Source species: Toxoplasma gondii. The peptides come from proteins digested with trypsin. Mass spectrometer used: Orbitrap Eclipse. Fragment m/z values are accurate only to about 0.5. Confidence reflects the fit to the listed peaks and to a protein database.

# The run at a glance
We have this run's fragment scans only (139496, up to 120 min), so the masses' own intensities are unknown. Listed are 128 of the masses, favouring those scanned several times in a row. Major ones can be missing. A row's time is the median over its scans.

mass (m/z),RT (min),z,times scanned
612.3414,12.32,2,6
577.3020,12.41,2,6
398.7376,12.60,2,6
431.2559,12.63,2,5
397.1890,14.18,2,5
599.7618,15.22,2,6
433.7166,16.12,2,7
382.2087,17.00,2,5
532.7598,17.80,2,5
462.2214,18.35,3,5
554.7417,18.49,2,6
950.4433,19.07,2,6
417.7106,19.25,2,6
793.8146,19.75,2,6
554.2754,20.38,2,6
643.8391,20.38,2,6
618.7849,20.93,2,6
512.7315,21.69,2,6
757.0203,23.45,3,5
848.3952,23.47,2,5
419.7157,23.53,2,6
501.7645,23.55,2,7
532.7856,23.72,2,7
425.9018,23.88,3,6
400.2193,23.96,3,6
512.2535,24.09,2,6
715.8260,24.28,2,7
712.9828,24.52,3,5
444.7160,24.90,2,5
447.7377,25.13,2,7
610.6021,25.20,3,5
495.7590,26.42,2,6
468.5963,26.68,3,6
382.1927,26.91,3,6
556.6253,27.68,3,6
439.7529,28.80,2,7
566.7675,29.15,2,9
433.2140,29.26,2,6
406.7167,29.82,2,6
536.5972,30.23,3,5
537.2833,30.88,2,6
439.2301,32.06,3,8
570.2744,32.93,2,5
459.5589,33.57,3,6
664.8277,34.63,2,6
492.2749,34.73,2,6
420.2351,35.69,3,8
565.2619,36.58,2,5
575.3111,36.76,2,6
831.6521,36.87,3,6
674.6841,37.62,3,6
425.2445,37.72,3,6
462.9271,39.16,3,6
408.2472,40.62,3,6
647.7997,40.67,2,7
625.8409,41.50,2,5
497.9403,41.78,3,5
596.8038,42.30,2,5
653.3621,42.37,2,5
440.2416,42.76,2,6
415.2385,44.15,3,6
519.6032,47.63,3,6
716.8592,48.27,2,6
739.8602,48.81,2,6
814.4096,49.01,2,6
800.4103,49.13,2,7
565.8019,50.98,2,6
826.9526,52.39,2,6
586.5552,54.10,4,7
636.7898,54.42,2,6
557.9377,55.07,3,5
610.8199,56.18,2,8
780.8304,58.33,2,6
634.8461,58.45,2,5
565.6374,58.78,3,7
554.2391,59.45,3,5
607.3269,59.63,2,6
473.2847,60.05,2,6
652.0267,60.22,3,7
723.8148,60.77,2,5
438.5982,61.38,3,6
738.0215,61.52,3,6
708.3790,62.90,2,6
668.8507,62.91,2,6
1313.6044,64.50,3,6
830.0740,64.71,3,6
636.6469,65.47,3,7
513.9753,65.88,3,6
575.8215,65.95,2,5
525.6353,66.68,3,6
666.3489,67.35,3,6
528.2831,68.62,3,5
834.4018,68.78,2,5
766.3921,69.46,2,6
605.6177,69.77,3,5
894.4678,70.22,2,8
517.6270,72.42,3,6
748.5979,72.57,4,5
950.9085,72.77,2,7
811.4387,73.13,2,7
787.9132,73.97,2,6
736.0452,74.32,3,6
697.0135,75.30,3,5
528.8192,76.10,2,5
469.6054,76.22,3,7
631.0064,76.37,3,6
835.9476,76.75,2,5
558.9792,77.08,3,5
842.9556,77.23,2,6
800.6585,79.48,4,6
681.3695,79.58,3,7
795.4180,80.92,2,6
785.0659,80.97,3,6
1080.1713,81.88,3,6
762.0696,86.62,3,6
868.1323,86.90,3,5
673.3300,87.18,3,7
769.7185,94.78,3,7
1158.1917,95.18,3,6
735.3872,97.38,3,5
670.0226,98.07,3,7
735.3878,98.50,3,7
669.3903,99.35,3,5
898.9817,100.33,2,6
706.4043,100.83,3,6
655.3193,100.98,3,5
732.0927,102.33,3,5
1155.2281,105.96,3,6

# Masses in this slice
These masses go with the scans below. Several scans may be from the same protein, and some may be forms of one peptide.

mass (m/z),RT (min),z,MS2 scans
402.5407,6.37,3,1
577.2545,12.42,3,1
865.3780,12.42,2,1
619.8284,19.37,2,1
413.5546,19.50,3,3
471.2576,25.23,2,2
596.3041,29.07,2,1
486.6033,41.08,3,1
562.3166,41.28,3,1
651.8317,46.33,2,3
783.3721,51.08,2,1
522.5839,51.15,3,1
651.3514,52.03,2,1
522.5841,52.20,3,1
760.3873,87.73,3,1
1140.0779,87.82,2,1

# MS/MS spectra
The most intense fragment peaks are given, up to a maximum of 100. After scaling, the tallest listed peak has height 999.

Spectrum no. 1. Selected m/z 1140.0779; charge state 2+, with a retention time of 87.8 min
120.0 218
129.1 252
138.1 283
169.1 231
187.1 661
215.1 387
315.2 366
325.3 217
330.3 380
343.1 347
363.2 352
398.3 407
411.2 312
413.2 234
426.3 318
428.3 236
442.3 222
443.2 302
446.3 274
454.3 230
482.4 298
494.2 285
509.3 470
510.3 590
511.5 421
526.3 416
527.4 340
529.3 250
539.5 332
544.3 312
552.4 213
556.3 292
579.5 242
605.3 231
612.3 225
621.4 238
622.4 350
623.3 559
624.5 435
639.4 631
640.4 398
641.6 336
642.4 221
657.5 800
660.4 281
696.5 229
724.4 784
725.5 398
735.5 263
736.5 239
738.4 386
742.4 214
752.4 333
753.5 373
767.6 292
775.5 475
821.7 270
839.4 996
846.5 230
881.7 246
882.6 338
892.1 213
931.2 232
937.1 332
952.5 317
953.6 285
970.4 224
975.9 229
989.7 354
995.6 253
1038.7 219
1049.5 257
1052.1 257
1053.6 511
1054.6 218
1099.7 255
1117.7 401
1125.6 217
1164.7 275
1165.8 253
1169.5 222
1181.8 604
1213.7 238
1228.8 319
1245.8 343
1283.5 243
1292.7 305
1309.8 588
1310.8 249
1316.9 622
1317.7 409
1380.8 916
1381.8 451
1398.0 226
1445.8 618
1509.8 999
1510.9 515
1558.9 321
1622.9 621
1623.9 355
Matched peaks:
mz,ion
187.1,a2
325.3,b3-H2O
363.2,y3
413.2,b4-NH3
510.3,y4
526.3,b5-H2O
544.3,b5
605.3,y5-H2O
623.3,y5
639.4,b6-H2O
657.5,b6
724.4,y6
725.5,y6 13C
752.4,b7-H2O
753.5,b7-NH3
839.4,y7
952.5,y8
1053.6,y9
1054.6,y9 13C
1164.7,y10-NH3
1165.8,y10-NH3 13C
1181.8,y10
1309.8,y11
1380.8,y12
1381.8,y12 13C
1509.8,y13
1510.9,y13 13C
1622.9,y14
1623.9,y14 13C
Sequences that fit:
1) TLQSNLLEAQQTIDTLM[Oxidation]SEK 99%

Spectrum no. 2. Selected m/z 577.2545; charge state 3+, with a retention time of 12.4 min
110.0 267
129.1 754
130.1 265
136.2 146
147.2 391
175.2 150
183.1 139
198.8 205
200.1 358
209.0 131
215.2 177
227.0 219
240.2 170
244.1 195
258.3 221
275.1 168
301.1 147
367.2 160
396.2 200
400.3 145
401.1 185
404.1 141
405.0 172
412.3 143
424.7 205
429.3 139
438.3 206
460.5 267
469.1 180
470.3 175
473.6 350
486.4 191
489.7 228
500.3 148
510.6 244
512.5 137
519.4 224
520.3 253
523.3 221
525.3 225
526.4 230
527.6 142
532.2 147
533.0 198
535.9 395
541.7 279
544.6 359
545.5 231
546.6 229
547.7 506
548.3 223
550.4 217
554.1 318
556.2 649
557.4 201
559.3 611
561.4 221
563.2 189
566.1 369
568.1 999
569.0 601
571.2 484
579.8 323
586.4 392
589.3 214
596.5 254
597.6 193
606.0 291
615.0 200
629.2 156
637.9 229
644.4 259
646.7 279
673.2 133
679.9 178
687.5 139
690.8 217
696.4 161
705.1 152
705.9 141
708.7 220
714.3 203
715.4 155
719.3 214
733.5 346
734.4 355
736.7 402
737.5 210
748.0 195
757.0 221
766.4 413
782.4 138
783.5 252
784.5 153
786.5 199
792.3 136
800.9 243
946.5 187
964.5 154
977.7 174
Matched peaks:
mz,ion
110.0,immonium H
129.1,y1-H2O
136.2,immonium Y
147.2,y1
200.1,b2
275.1,y2
438.3,y3
525.3,y4
554.1,y13+++ or y9-H2O++
568.1,b9++
571.2,precursor-H2O+++
589.3,b5-NH3
596.5,y5
644.4,y10++
646.7,b11++
708.7,y11++
733.5,y6
792.3,b13++
Sequences that fit:
1) AQDKYM[Oxidation]EDHASYQK 99%

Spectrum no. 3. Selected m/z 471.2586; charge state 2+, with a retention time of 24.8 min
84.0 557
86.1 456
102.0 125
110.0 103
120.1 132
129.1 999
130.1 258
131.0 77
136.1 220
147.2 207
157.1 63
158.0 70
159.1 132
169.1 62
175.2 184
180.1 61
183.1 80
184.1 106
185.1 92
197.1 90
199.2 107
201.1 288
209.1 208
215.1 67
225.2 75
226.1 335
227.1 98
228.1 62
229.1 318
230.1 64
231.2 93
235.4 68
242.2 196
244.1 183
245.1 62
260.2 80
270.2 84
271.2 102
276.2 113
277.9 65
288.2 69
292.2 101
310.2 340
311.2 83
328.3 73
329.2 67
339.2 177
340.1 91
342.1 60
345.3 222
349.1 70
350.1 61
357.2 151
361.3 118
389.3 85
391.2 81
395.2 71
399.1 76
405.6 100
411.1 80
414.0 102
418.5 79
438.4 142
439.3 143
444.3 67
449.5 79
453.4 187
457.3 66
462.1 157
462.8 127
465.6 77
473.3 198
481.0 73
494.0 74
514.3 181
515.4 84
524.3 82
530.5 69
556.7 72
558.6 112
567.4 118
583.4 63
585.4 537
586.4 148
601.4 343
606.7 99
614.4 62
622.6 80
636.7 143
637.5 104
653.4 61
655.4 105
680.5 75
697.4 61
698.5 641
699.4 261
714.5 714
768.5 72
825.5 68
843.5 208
Matched peaks:
mz,ion
86.1,immonium L/I
120.1,immonium F
129.1,y1-H2O
136.1,immonium Y
147.2,y1
226.1,b2-H2O
244.1,b2
292.2,y2-H2O
310.2,y2
339.2,b3-H2O
357.2,b3
414.0,y7++
439.3,y3-H2O
457.3,y3
514.3,y4
515.4,y4 13C
585.4,y5
586.4,y5 13C
614.4,b6-H2O
698.5,y6
699.4,y6 13C
Sequences that fit:
1) DKLAGFYK 98%

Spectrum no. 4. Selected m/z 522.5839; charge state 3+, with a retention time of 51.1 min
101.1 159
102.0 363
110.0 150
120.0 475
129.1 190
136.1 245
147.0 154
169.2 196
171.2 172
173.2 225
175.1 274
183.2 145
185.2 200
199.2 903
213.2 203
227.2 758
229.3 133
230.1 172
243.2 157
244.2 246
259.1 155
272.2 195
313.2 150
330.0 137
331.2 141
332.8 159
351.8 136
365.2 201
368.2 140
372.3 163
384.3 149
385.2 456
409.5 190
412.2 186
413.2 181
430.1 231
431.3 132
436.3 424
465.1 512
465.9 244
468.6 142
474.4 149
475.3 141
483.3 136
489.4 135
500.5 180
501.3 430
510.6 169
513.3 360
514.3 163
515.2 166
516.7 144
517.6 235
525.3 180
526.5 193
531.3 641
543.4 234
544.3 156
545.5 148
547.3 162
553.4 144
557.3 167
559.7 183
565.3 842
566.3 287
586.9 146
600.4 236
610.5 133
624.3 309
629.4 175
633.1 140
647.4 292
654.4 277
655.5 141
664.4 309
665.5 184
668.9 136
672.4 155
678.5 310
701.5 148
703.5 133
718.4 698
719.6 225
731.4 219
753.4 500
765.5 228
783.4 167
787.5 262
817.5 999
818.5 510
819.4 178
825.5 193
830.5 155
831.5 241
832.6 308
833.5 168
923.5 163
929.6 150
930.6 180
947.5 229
Matched peaks:
mz,ion
101.1,a1
147.0,y1
199.2,b2-NH3
331.2,b3
365.2,y3
412.2,b4-H2O
430.1,b4
436.3,y4
501.3,b9++
525.3,b5-H2O
543.4,b5
565.3,y5
566.3,y5 13C
654.4,b6-H2O
655.5,b6-H2O 13C
664.4,y6
672.4,b6
765.5,y7
Sequences that fit:
1) QSDVLEETVEAM[Oxidation]AK 99%

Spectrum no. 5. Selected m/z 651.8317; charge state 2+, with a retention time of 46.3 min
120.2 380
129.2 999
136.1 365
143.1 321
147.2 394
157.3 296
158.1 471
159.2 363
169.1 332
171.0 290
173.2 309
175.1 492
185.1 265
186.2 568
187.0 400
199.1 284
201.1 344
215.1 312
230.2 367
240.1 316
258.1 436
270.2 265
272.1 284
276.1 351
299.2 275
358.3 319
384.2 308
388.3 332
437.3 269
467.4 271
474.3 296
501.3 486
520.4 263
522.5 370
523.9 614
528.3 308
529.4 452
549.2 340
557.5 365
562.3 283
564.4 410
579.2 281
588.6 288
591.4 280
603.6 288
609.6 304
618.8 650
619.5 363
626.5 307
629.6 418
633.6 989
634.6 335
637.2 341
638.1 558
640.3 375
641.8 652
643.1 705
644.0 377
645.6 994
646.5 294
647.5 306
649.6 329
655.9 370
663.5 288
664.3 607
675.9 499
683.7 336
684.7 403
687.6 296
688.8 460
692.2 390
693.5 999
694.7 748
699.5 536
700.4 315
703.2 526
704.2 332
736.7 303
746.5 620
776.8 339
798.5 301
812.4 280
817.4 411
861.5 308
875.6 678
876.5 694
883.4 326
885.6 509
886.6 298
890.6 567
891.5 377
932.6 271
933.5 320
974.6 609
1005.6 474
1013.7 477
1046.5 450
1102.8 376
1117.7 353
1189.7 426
Matched peaks:
mz,ion
157.3,y1-H2O
173.2,a2
175.1,y1
201.1,b2
230.2,a3
258.1,b3
643.1,precursor-H2O++
746.5,y6
875.6,y7
974.6,y8
1102.8,y10
1189.7,y11
Sequences that fit:
1) LSGAVEELEAER 90%

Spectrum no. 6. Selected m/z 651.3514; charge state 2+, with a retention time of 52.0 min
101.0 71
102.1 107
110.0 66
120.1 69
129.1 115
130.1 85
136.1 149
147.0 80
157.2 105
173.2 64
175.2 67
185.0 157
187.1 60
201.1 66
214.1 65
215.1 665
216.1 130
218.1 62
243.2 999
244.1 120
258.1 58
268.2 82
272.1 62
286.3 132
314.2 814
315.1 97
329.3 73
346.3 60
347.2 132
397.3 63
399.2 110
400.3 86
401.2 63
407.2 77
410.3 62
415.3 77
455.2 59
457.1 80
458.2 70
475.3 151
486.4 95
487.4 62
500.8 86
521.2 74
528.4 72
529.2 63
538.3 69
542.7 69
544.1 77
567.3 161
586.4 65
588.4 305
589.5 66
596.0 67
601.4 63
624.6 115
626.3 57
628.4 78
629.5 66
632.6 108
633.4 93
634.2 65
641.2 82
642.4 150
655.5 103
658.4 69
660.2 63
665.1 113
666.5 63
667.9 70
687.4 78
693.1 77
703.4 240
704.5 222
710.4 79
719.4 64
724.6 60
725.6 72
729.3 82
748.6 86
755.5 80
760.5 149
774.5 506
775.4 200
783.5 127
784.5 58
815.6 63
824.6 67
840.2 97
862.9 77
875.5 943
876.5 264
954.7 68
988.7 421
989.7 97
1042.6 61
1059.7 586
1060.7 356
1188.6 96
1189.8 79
Matched peaks:
mz,ion
129.1,y1-H2O
147.0,y1
201.1,y2-NH3
215.1,a2
218.1,y2
243.2,b2
286.3,a3
314.2,b3
329.3,y3-H2O
347.2,y3
475.3,y4
528.4,b5
588.4,y5
589.5,y5 13C
642.4,precursor-H2O++
703.4,y6
774.5,y7
775.4,y7 13C
875.5,y8
876.5,y8 13C
988.7,y9
989.7,y9 13C
1042.6,y10-NH3
1059.7,y10
1060.7,y10 13C
1188.6,y11
1189.8,y11 13C
Sequences that fit:
1) LEALTADLQEAK 99%

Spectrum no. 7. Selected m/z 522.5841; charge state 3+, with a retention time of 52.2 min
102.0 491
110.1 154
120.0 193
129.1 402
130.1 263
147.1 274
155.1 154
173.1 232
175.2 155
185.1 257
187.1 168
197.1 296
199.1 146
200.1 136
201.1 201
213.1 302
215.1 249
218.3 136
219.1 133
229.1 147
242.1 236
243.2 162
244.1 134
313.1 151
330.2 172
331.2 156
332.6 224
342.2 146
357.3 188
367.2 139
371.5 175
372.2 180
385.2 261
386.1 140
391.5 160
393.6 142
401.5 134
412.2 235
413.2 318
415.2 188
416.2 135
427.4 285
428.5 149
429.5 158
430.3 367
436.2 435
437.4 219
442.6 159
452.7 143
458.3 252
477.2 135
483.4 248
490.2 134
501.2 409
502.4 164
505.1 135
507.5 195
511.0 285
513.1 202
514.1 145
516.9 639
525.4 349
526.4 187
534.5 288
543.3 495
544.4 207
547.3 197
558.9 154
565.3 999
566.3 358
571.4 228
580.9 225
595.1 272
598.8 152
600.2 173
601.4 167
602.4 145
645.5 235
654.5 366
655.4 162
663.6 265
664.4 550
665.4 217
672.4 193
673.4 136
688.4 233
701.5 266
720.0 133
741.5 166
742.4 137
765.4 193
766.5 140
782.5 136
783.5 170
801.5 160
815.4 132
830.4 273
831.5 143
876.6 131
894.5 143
The same precursor as scan 4. Recurring here: that scan's b5, b6, b9++, y1, y4, y5, y6 and y7.
Matched peaks:
mz,ion
129.1,y1-H2O
147.1,y1
199.1,b2-NH3
201.1,y2-NH3
313.1,b3-H2O
412.2,b4-H2O
413.2,b4-NH3
430.3,b4
436.2,y4
501.2,b9++
516.9,precursor-H2O+++
543.3,b5
544.4,b5 13C
565.3,y5
566.3,y5 13C
664.4,y6
665.4,y6 13C
672.4,b6
765.4,y7
801.5,b7
894.5,y8
Sequences that fit:
1) QSDVLEETVEAM[Oxidation]AK 99%

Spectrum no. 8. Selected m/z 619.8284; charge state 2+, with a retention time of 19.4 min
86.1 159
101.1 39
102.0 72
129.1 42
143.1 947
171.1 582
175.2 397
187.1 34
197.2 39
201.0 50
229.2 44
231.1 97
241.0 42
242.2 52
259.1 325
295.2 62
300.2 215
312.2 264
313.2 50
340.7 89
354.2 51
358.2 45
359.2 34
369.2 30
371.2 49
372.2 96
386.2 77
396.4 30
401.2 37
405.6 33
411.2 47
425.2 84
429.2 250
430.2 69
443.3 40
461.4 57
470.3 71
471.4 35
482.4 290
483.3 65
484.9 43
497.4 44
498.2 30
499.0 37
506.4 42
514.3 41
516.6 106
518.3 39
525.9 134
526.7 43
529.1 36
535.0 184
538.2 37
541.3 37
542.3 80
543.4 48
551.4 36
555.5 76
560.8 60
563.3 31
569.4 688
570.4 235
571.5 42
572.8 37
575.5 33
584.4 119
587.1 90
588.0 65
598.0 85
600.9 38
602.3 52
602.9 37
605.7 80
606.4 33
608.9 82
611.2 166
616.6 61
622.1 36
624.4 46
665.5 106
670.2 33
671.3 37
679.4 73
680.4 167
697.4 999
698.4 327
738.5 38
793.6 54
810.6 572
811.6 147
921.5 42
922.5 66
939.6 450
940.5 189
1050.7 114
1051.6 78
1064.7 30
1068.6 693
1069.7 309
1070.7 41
Matched peaks:
mz,ion
86.1,immonium L/I
143.1,a2
171.1,b2
175.2,y1
295.2,y2-NH3
300.2,b3
312.2,y2
401.2,a4
411.2,b4-H2O
425.2,y3
429.2,b4
430.2,b4 13C
482.4,y4
483.3,y4 13C
514.3,a5
525.9,y9-H2O++
535.0,y9++
542.3,b5
551.4,y5-H2O
569.4,y5
570.4,y5 13C
584.4,y10++
611.2,precursor-H2O++
679.4,y6-H2O
680.4,y6-NH3
697.4,y6
698.4,y6 13C
810.6,y7
811.6,y7 13C
921.5,y8-H2O
922.5,y8-NH3
939.6,y8
940.5,y8 13C
1050.7,y9-H2O
1064.7,b10
1068.6,y9
1069.7,y9 13C
Sequences that fit:
1) AVEEIQSGIHR 99%

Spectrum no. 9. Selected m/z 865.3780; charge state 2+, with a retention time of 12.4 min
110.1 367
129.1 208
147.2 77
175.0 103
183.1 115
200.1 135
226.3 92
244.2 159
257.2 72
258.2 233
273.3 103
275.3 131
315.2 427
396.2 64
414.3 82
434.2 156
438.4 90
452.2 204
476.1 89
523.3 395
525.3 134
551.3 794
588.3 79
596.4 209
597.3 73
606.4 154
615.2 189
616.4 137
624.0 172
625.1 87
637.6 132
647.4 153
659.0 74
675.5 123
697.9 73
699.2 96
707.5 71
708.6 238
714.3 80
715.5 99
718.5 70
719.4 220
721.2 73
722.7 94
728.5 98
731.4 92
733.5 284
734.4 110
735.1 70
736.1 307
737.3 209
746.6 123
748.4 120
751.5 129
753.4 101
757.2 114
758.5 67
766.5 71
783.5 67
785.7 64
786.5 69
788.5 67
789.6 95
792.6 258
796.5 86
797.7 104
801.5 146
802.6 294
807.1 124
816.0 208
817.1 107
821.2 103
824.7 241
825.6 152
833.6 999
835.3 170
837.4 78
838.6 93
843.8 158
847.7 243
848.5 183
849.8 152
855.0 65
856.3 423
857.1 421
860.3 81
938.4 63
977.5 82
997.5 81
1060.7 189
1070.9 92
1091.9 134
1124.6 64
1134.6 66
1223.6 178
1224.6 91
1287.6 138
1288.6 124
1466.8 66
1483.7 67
Same neutral mass as scan 2, at another charge and at about the same time. The peaks in common include that scan's b2, y1, y2, y3, y4, y5, y6 and y11++.
Matched peaks:
mz,ion
110.1,immonium H
129.1,y1-H2O
147.2,y1
183.1,b2-NH3
200.1,b2
257.2,y2-H2O
258.2,y2-NH3
275.3,y2
315.2,b3
438.4,y3
525.3,y4
588.3,b5-H2O
596.4,y5
597.3,y5 13C
606.4,b5
708.6,y11++
715.5,y6-H2O
733.5,y6
734.4,y6 13C
753.4,b6
856.3,precursor-H2O++
977.5,y8
997.5,b8
1124.6,y9
1134.6,b9
1287.6,y10
1288.6,y10 13C
Sequences that fit:
1) AQDKYM[Oxidation]EDHASYQK 99%

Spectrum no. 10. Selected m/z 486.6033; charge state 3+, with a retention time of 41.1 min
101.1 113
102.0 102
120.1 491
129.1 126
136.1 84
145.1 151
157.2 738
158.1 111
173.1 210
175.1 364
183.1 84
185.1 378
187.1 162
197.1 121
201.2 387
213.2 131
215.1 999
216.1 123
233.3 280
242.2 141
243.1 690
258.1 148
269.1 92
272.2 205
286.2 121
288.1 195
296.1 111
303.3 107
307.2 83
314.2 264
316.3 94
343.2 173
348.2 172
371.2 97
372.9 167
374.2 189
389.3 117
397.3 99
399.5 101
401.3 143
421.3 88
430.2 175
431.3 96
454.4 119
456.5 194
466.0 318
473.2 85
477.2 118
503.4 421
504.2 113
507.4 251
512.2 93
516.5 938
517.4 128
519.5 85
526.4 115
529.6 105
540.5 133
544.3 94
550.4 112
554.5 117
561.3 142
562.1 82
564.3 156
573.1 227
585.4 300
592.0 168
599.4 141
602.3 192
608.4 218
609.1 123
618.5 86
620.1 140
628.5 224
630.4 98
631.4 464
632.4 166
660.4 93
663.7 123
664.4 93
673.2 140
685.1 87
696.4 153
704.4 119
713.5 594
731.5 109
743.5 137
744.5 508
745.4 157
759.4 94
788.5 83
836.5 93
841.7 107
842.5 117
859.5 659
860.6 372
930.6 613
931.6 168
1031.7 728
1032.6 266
Relative to scan 6, this peptide measures about 156.10 Da heavier. Recurring here: that scan's b2 and b3. Moved by the same mass: that scan's y1 to 303.3 (y2 here), y2 to 374.2 (y3 here), y3 to 503.4 (y4 here), y4 to 631.4 (y5 here), y5 to 744.5 (y6 here).
Matched peaks:
mz,ion
157.2,y1-H2O
175.1,y1
215.1,a2
243.1,b2
286.2,a3 or y2-NH3
303.3,y2
314.2,b3
372.9,y6++
374.2,y3
430.2,y7++
466.0,y8++
503.4,y4
504.2,y4 13C
516.5,y9++
573.1,y10++
599.4,b6
608.4,y11++
631.4,y5
632.4,y5 13C
673.2,y12++
696.4,b7-H2O
744.5,y6
745.4,y6 13C
859.5,y7
860.6,y7 13C
930.6,y8
931.6,y8 13C
1031.7,y9
1032.6,y9 13C
Sequences that fit:
1) LEALTADLQEAKR 99%

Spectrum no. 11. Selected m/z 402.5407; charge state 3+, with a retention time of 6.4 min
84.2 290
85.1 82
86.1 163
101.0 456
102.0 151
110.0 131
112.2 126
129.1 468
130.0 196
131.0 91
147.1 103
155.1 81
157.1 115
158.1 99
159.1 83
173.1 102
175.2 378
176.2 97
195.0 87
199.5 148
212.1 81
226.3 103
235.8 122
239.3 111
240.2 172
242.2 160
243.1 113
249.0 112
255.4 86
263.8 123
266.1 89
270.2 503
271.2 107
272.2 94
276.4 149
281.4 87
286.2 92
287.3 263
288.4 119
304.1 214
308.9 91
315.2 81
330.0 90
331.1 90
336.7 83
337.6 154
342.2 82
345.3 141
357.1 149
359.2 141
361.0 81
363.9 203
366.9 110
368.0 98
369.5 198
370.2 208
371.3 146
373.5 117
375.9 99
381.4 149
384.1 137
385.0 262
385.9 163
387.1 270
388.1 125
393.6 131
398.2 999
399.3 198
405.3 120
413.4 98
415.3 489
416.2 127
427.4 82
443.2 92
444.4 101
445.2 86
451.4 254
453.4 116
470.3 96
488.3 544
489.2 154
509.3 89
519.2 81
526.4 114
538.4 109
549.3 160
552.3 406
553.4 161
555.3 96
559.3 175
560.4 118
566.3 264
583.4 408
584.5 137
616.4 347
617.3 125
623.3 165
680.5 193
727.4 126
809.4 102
Matched peaks:
mz,ion
86.1,immonium L/I
129.1,a1
175.2,y1
270.2,b2
304.1,y2
398.2,b3
399.3,b3 13C
526.4,b4
552.3,y4
553.4,y4 13C
583.4,b5
584.5,b5 13C
623.3,y5
Sequences that fit:
1) RLQQGATM[Oxidation]ER 99%

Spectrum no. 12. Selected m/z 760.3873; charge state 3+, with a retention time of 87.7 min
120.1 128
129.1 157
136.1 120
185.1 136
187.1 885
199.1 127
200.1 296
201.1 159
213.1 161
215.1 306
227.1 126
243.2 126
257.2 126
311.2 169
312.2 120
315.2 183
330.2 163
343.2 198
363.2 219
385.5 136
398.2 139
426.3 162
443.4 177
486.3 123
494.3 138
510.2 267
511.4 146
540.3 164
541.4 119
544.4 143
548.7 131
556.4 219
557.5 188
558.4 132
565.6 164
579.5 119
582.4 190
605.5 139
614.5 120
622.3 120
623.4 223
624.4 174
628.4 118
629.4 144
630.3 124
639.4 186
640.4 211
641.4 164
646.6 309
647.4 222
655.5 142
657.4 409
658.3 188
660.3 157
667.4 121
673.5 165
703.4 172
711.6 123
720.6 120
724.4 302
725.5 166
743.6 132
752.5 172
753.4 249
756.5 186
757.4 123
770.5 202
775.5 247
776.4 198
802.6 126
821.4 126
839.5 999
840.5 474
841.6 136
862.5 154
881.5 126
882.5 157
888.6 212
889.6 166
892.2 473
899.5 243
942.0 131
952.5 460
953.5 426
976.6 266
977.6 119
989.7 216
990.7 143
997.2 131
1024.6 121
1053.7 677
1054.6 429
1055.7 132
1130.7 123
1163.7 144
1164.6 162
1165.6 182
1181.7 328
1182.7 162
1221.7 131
Same neutral mass as scan 1, in a different charge state and at about the same time. Recurring here: that scan's y3, y4, y5, y6, y7, y8, y9 and y10.
Matched peaks:
mz,ion
187.1,a2
215.1,b2
315.2,a3
343.2,b3
363.2,y3
510.2,y4
544.4,b5
623.4,y5
629.4,a6
639.4,b6-H2O
655.5,y11++ or b12-H2O++
657.4,b6
658.3,b6 13C
724.4,y6
725.5,y6 13C
752.5,b7-H2O
753.4,b7-NH3
770.5,b7
821.4,y7-H2O
839.5,y7
840.5,y7 13C
881.5,b8-H2O
882.5,b8-NH3
899.5,b8
952.5,y8
1053.7,y9
1054.6,y9 13C
1181.7,y10
1182.7,y10 13C
Sequences that fit:
1) TLQSNLLEAQQTIDTLM[Oxidation]SEK 99%

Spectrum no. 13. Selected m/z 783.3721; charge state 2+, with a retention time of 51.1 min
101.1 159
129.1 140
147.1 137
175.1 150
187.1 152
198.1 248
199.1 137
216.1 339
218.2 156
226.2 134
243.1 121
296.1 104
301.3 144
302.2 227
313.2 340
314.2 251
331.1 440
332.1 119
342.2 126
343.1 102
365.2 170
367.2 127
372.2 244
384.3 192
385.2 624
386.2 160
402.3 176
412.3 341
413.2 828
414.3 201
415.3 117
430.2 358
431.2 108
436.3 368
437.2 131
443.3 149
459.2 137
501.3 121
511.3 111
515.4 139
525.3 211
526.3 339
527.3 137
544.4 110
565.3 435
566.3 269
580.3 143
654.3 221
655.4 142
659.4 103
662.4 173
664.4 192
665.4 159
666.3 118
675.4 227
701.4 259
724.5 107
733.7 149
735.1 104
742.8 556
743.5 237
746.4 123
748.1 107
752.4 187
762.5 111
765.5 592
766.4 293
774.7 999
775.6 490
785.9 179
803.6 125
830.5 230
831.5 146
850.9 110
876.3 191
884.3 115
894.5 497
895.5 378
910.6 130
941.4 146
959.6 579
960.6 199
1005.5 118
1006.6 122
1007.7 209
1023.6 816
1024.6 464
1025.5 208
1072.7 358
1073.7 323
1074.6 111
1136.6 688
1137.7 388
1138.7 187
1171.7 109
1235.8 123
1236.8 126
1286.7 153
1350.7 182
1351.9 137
Same neutral mass as scan 4, in a different charge state and at about the same time. The peaks in common include scan 4's b3, b4, y1, y3, y4, y5, y6 and y7.
Matched peaks:
mz,ion
101.1,a1
129.1,y1-H2O
147.1,y1
198.1,b2-H2O
216.1,b2
218.2,y2
313.2,b3-H2O
331.1,b3
365.2,y3
402.3,a4
412.3,b4-H2O
413.2,b4-NH3
414.3,b4-NH3 13C
430.2,b4
431.2,b4 13C
436.3,y4
437.2,y4 13C
515.4,a5
525.3,b5-H2O
526.3,b5-NH3
527.3,b5-NH3 13C
565.3,y5
654.3,b6-H2O
664.4,y6
765.5,y7
766.4,y7 13C
774.7,precursor-H2O++
894.5,y8
1005.5,y9-H2O
1023.6,y9
1024.6,y9 13C
1136.6,y10
1137.7,y10 13C
1235.8,y11
1350.7,y12
1351.9,y12 13C
Sequences that fit:
1) QSDVLEETVEAM[Oxidation]AK 99%

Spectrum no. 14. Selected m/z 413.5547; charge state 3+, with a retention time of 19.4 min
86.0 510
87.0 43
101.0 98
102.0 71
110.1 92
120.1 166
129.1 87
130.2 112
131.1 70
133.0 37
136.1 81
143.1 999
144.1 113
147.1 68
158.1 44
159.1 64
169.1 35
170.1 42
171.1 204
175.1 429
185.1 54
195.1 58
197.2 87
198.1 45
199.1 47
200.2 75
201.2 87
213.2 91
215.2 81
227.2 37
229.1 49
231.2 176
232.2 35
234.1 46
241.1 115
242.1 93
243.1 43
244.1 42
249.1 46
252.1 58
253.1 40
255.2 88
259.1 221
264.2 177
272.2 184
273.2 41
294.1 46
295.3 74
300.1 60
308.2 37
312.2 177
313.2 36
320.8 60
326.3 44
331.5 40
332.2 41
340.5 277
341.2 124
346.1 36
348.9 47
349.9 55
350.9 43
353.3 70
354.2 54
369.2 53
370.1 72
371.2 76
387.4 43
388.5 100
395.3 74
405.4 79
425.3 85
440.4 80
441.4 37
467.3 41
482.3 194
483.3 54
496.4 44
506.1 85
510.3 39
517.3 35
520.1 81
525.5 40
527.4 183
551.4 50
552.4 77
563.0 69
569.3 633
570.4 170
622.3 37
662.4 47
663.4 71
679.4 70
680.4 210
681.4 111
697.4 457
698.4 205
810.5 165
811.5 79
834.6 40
Same neutral mass as scan 8, in a different charge state and at about the same time. Shared peaks include that scan's b3, y1, y2, y3, y4, y5, y6 and y7.
Matched peaks:
mz,ion
86.0,immonium L/I
110.1,immonium H
143.1,a2
171.1,b2
175.1,y1
213.2,y3++
300.1,b3
312.2,y2
425.3,y3
482.3,y4
483.3,y4 13C
569.3,y5
570.4,y5 13C
680.4,y6-NH3
681.4,y6-NH3 13C
697.4,y6
698.4,y6 13C
810.5,y7
811.5,y7 13C
Sequences that fit:
1) AVEEIQSGIHR 99%

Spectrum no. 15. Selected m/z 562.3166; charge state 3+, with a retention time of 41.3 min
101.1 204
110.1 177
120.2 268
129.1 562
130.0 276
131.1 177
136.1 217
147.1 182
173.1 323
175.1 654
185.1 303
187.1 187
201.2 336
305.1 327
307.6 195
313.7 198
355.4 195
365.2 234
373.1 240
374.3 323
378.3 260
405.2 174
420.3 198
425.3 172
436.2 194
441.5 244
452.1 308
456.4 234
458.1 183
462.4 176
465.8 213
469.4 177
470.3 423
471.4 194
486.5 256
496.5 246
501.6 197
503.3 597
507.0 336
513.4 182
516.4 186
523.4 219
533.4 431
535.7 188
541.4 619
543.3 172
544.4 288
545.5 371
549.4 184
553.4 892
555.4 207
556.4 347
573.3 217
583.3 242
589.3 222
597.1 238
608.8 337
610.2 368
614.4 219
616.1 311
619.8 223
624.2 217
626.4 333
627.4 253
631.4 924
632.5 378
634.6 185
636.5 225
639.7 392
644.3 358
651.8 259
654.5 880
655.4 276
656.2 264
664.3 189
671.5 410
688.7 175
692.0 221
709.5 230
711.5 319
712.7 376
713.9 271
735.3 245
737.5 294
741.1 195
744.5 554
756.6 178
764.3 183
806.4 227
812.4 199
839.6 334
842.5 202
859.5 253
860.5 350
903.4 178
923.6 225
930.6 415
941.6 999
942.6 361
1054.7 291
Against scan 10, this peptide measures about 227.14 Da heavier. The peaks in common include that scan's y4, y5, y6, y7, y8, y8++, y9++ and y11++. Moved by the same mass: that scan's b2 to 470.3 (b4 here), b3 to 541.4 (b5 here).
Matched peaks:
mz,ion
175.1,y1
374.3,y3
378.3,b7++
465.8,y8++
470.3,b4
503.3,y4
513.4,a5
516.4,y9++
523.4,b5-H2O
541.4,b5
556.4,precursor-H2O+++
608.8,y11++
614.4,y5-NH3
631.4,y5
632.5,y5 13C
636.5,b6-H2O
654.5,b6
655.4,b6 13C
692.0,b13++
744.5,y6
842.5,y7-NH3
859.5,y7
930.6,y8
941.6,b9
942.6,b9 13C
1054.7,b10
Sequences that fit:
1) ARLEALTADLQEAKR 99%

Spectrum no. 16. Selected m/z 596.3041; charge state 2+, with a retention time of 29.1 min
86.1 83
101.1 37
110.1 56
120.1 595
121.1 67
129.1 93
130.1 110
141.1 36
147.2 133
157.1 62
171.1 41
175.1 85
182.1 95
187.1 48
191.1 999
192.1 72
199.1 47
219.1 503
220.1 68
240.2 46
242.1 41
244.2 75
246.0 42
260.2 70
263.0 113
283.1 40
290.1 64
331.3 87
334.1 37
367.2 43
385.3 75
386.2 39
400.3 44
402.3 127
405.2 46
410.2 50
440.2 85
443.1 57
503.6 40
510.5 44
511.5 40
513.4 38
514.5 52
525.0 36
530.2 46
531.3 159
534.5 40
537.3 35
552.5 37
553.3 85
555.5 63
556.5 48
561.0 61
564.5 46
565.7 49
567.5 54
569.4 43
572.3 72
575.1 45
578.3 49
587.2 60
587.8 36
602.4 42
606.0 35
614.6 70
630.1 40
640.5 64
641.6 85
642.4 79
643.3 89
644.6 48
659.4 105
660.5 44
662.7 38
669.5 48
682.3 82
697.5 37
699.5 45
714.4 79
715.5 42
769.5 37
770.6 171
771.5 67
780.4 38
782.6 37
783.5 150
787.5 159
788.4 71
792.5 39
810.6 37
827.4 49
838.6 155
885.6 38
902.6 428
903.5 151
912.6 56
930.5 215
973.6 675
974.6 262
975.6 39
Matched peaks:
mz,ion
86.1,immonium L/I
120.1,immonium F
129.1,y1-H2O
130.1,y1-NH3
147.2,y1
191.1,a2
219.1,b2
260.2,y2
290.1,b3
331.3,y3
402.3,y4
405.2,b4
513.4,y5-H2O
531.3,y5
643.3,b6-H2O
659.4,y6
660.5,y6 13C
769.5,y7-H2O
787.5,y7
788.4,y7 13C
902.6,y8
903.5,y8 13C
973.6,y9
974.6,y9 13C
Sequences that fit:
1) AFADQQEAALK 99%

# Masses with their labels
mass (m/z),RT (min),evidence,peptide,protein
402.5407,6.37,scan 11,RLQQGATM[Oxidation]ER,PH domain-containing protein (A0A7J6KHN2)
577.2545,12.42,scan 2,AQDKYM[Oxidation]EDHASYQK,PH domain-containing protein (A0A7J6KHN2)
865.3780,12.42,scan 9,AQDKYM[Oxidation]EDHASYQK,PH domain-containing protein (A0A7J6KHN2)
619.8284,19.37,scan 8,AVEEIQSGIHR,PH domain-containing protein (A0A7J6KHN2)
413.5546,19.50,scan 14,AVEEIQSGIHR,PH domain-containing protein (A0A7J6KHN2)
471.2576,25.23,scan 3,DKLAGFYK,PH domain-containing protein (A0A7J6KHN2)
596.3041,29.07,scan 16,AFADQQEAALK,PH domain-containing protein (A0A7J6KHN2)
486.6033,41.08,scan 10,LEALTADLQEAKR,PH domain-containing protein (A0A7J6KHN2)
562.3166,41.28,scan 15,ARLEALTADLQEAKR,PH domain-containing protein (A0A7J6KHN2)
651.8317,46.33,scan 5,LSGAVEELEAER,PH domain-containing protein (A0A7J6KHN2)
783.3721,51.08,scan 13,QSDVLEETVEAM[Oxidation]AK,PH domain-containing protein (A0A7J6KHN2)
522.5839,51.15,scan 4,QSDVLEETVEAM[Oxidation]AK,PH domain-containing protein (A0A7J6KHN2)
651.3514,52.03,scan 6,LEALTADLQEAK,PH domain-containing protein (A0A7J6KHN2)
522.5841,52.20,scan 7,QSDVLEETVEAM[Oxidation]AK,PH domain-containing protein (A0A7J6KHN2)
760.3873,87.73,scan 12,TLQSNLLEAQQTIDTLM[Oxidation]SEK,PH domain-containing protein (A0A7J6KHN2)
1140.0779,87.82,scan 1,TLQSNLLEAQQTIDTLM[Oxidation]SEK,PH domain-containing protein (A0A7J6KHN2)

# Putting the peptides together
- Scans 1, 2, 3, 4, 5, 6, 7, 8, 9, 10, 11, 12, 13, 14, 15 and 16: 11 peptides of PH domain-containing protein (TGRH88_022520, A0A7J6KHN2). These scans cover residues 895-925, 941-954, 966-976, 995-1006, 1016-1029, 1043-1057, 1101-1110 and 1139-1146 of its 1285 residues.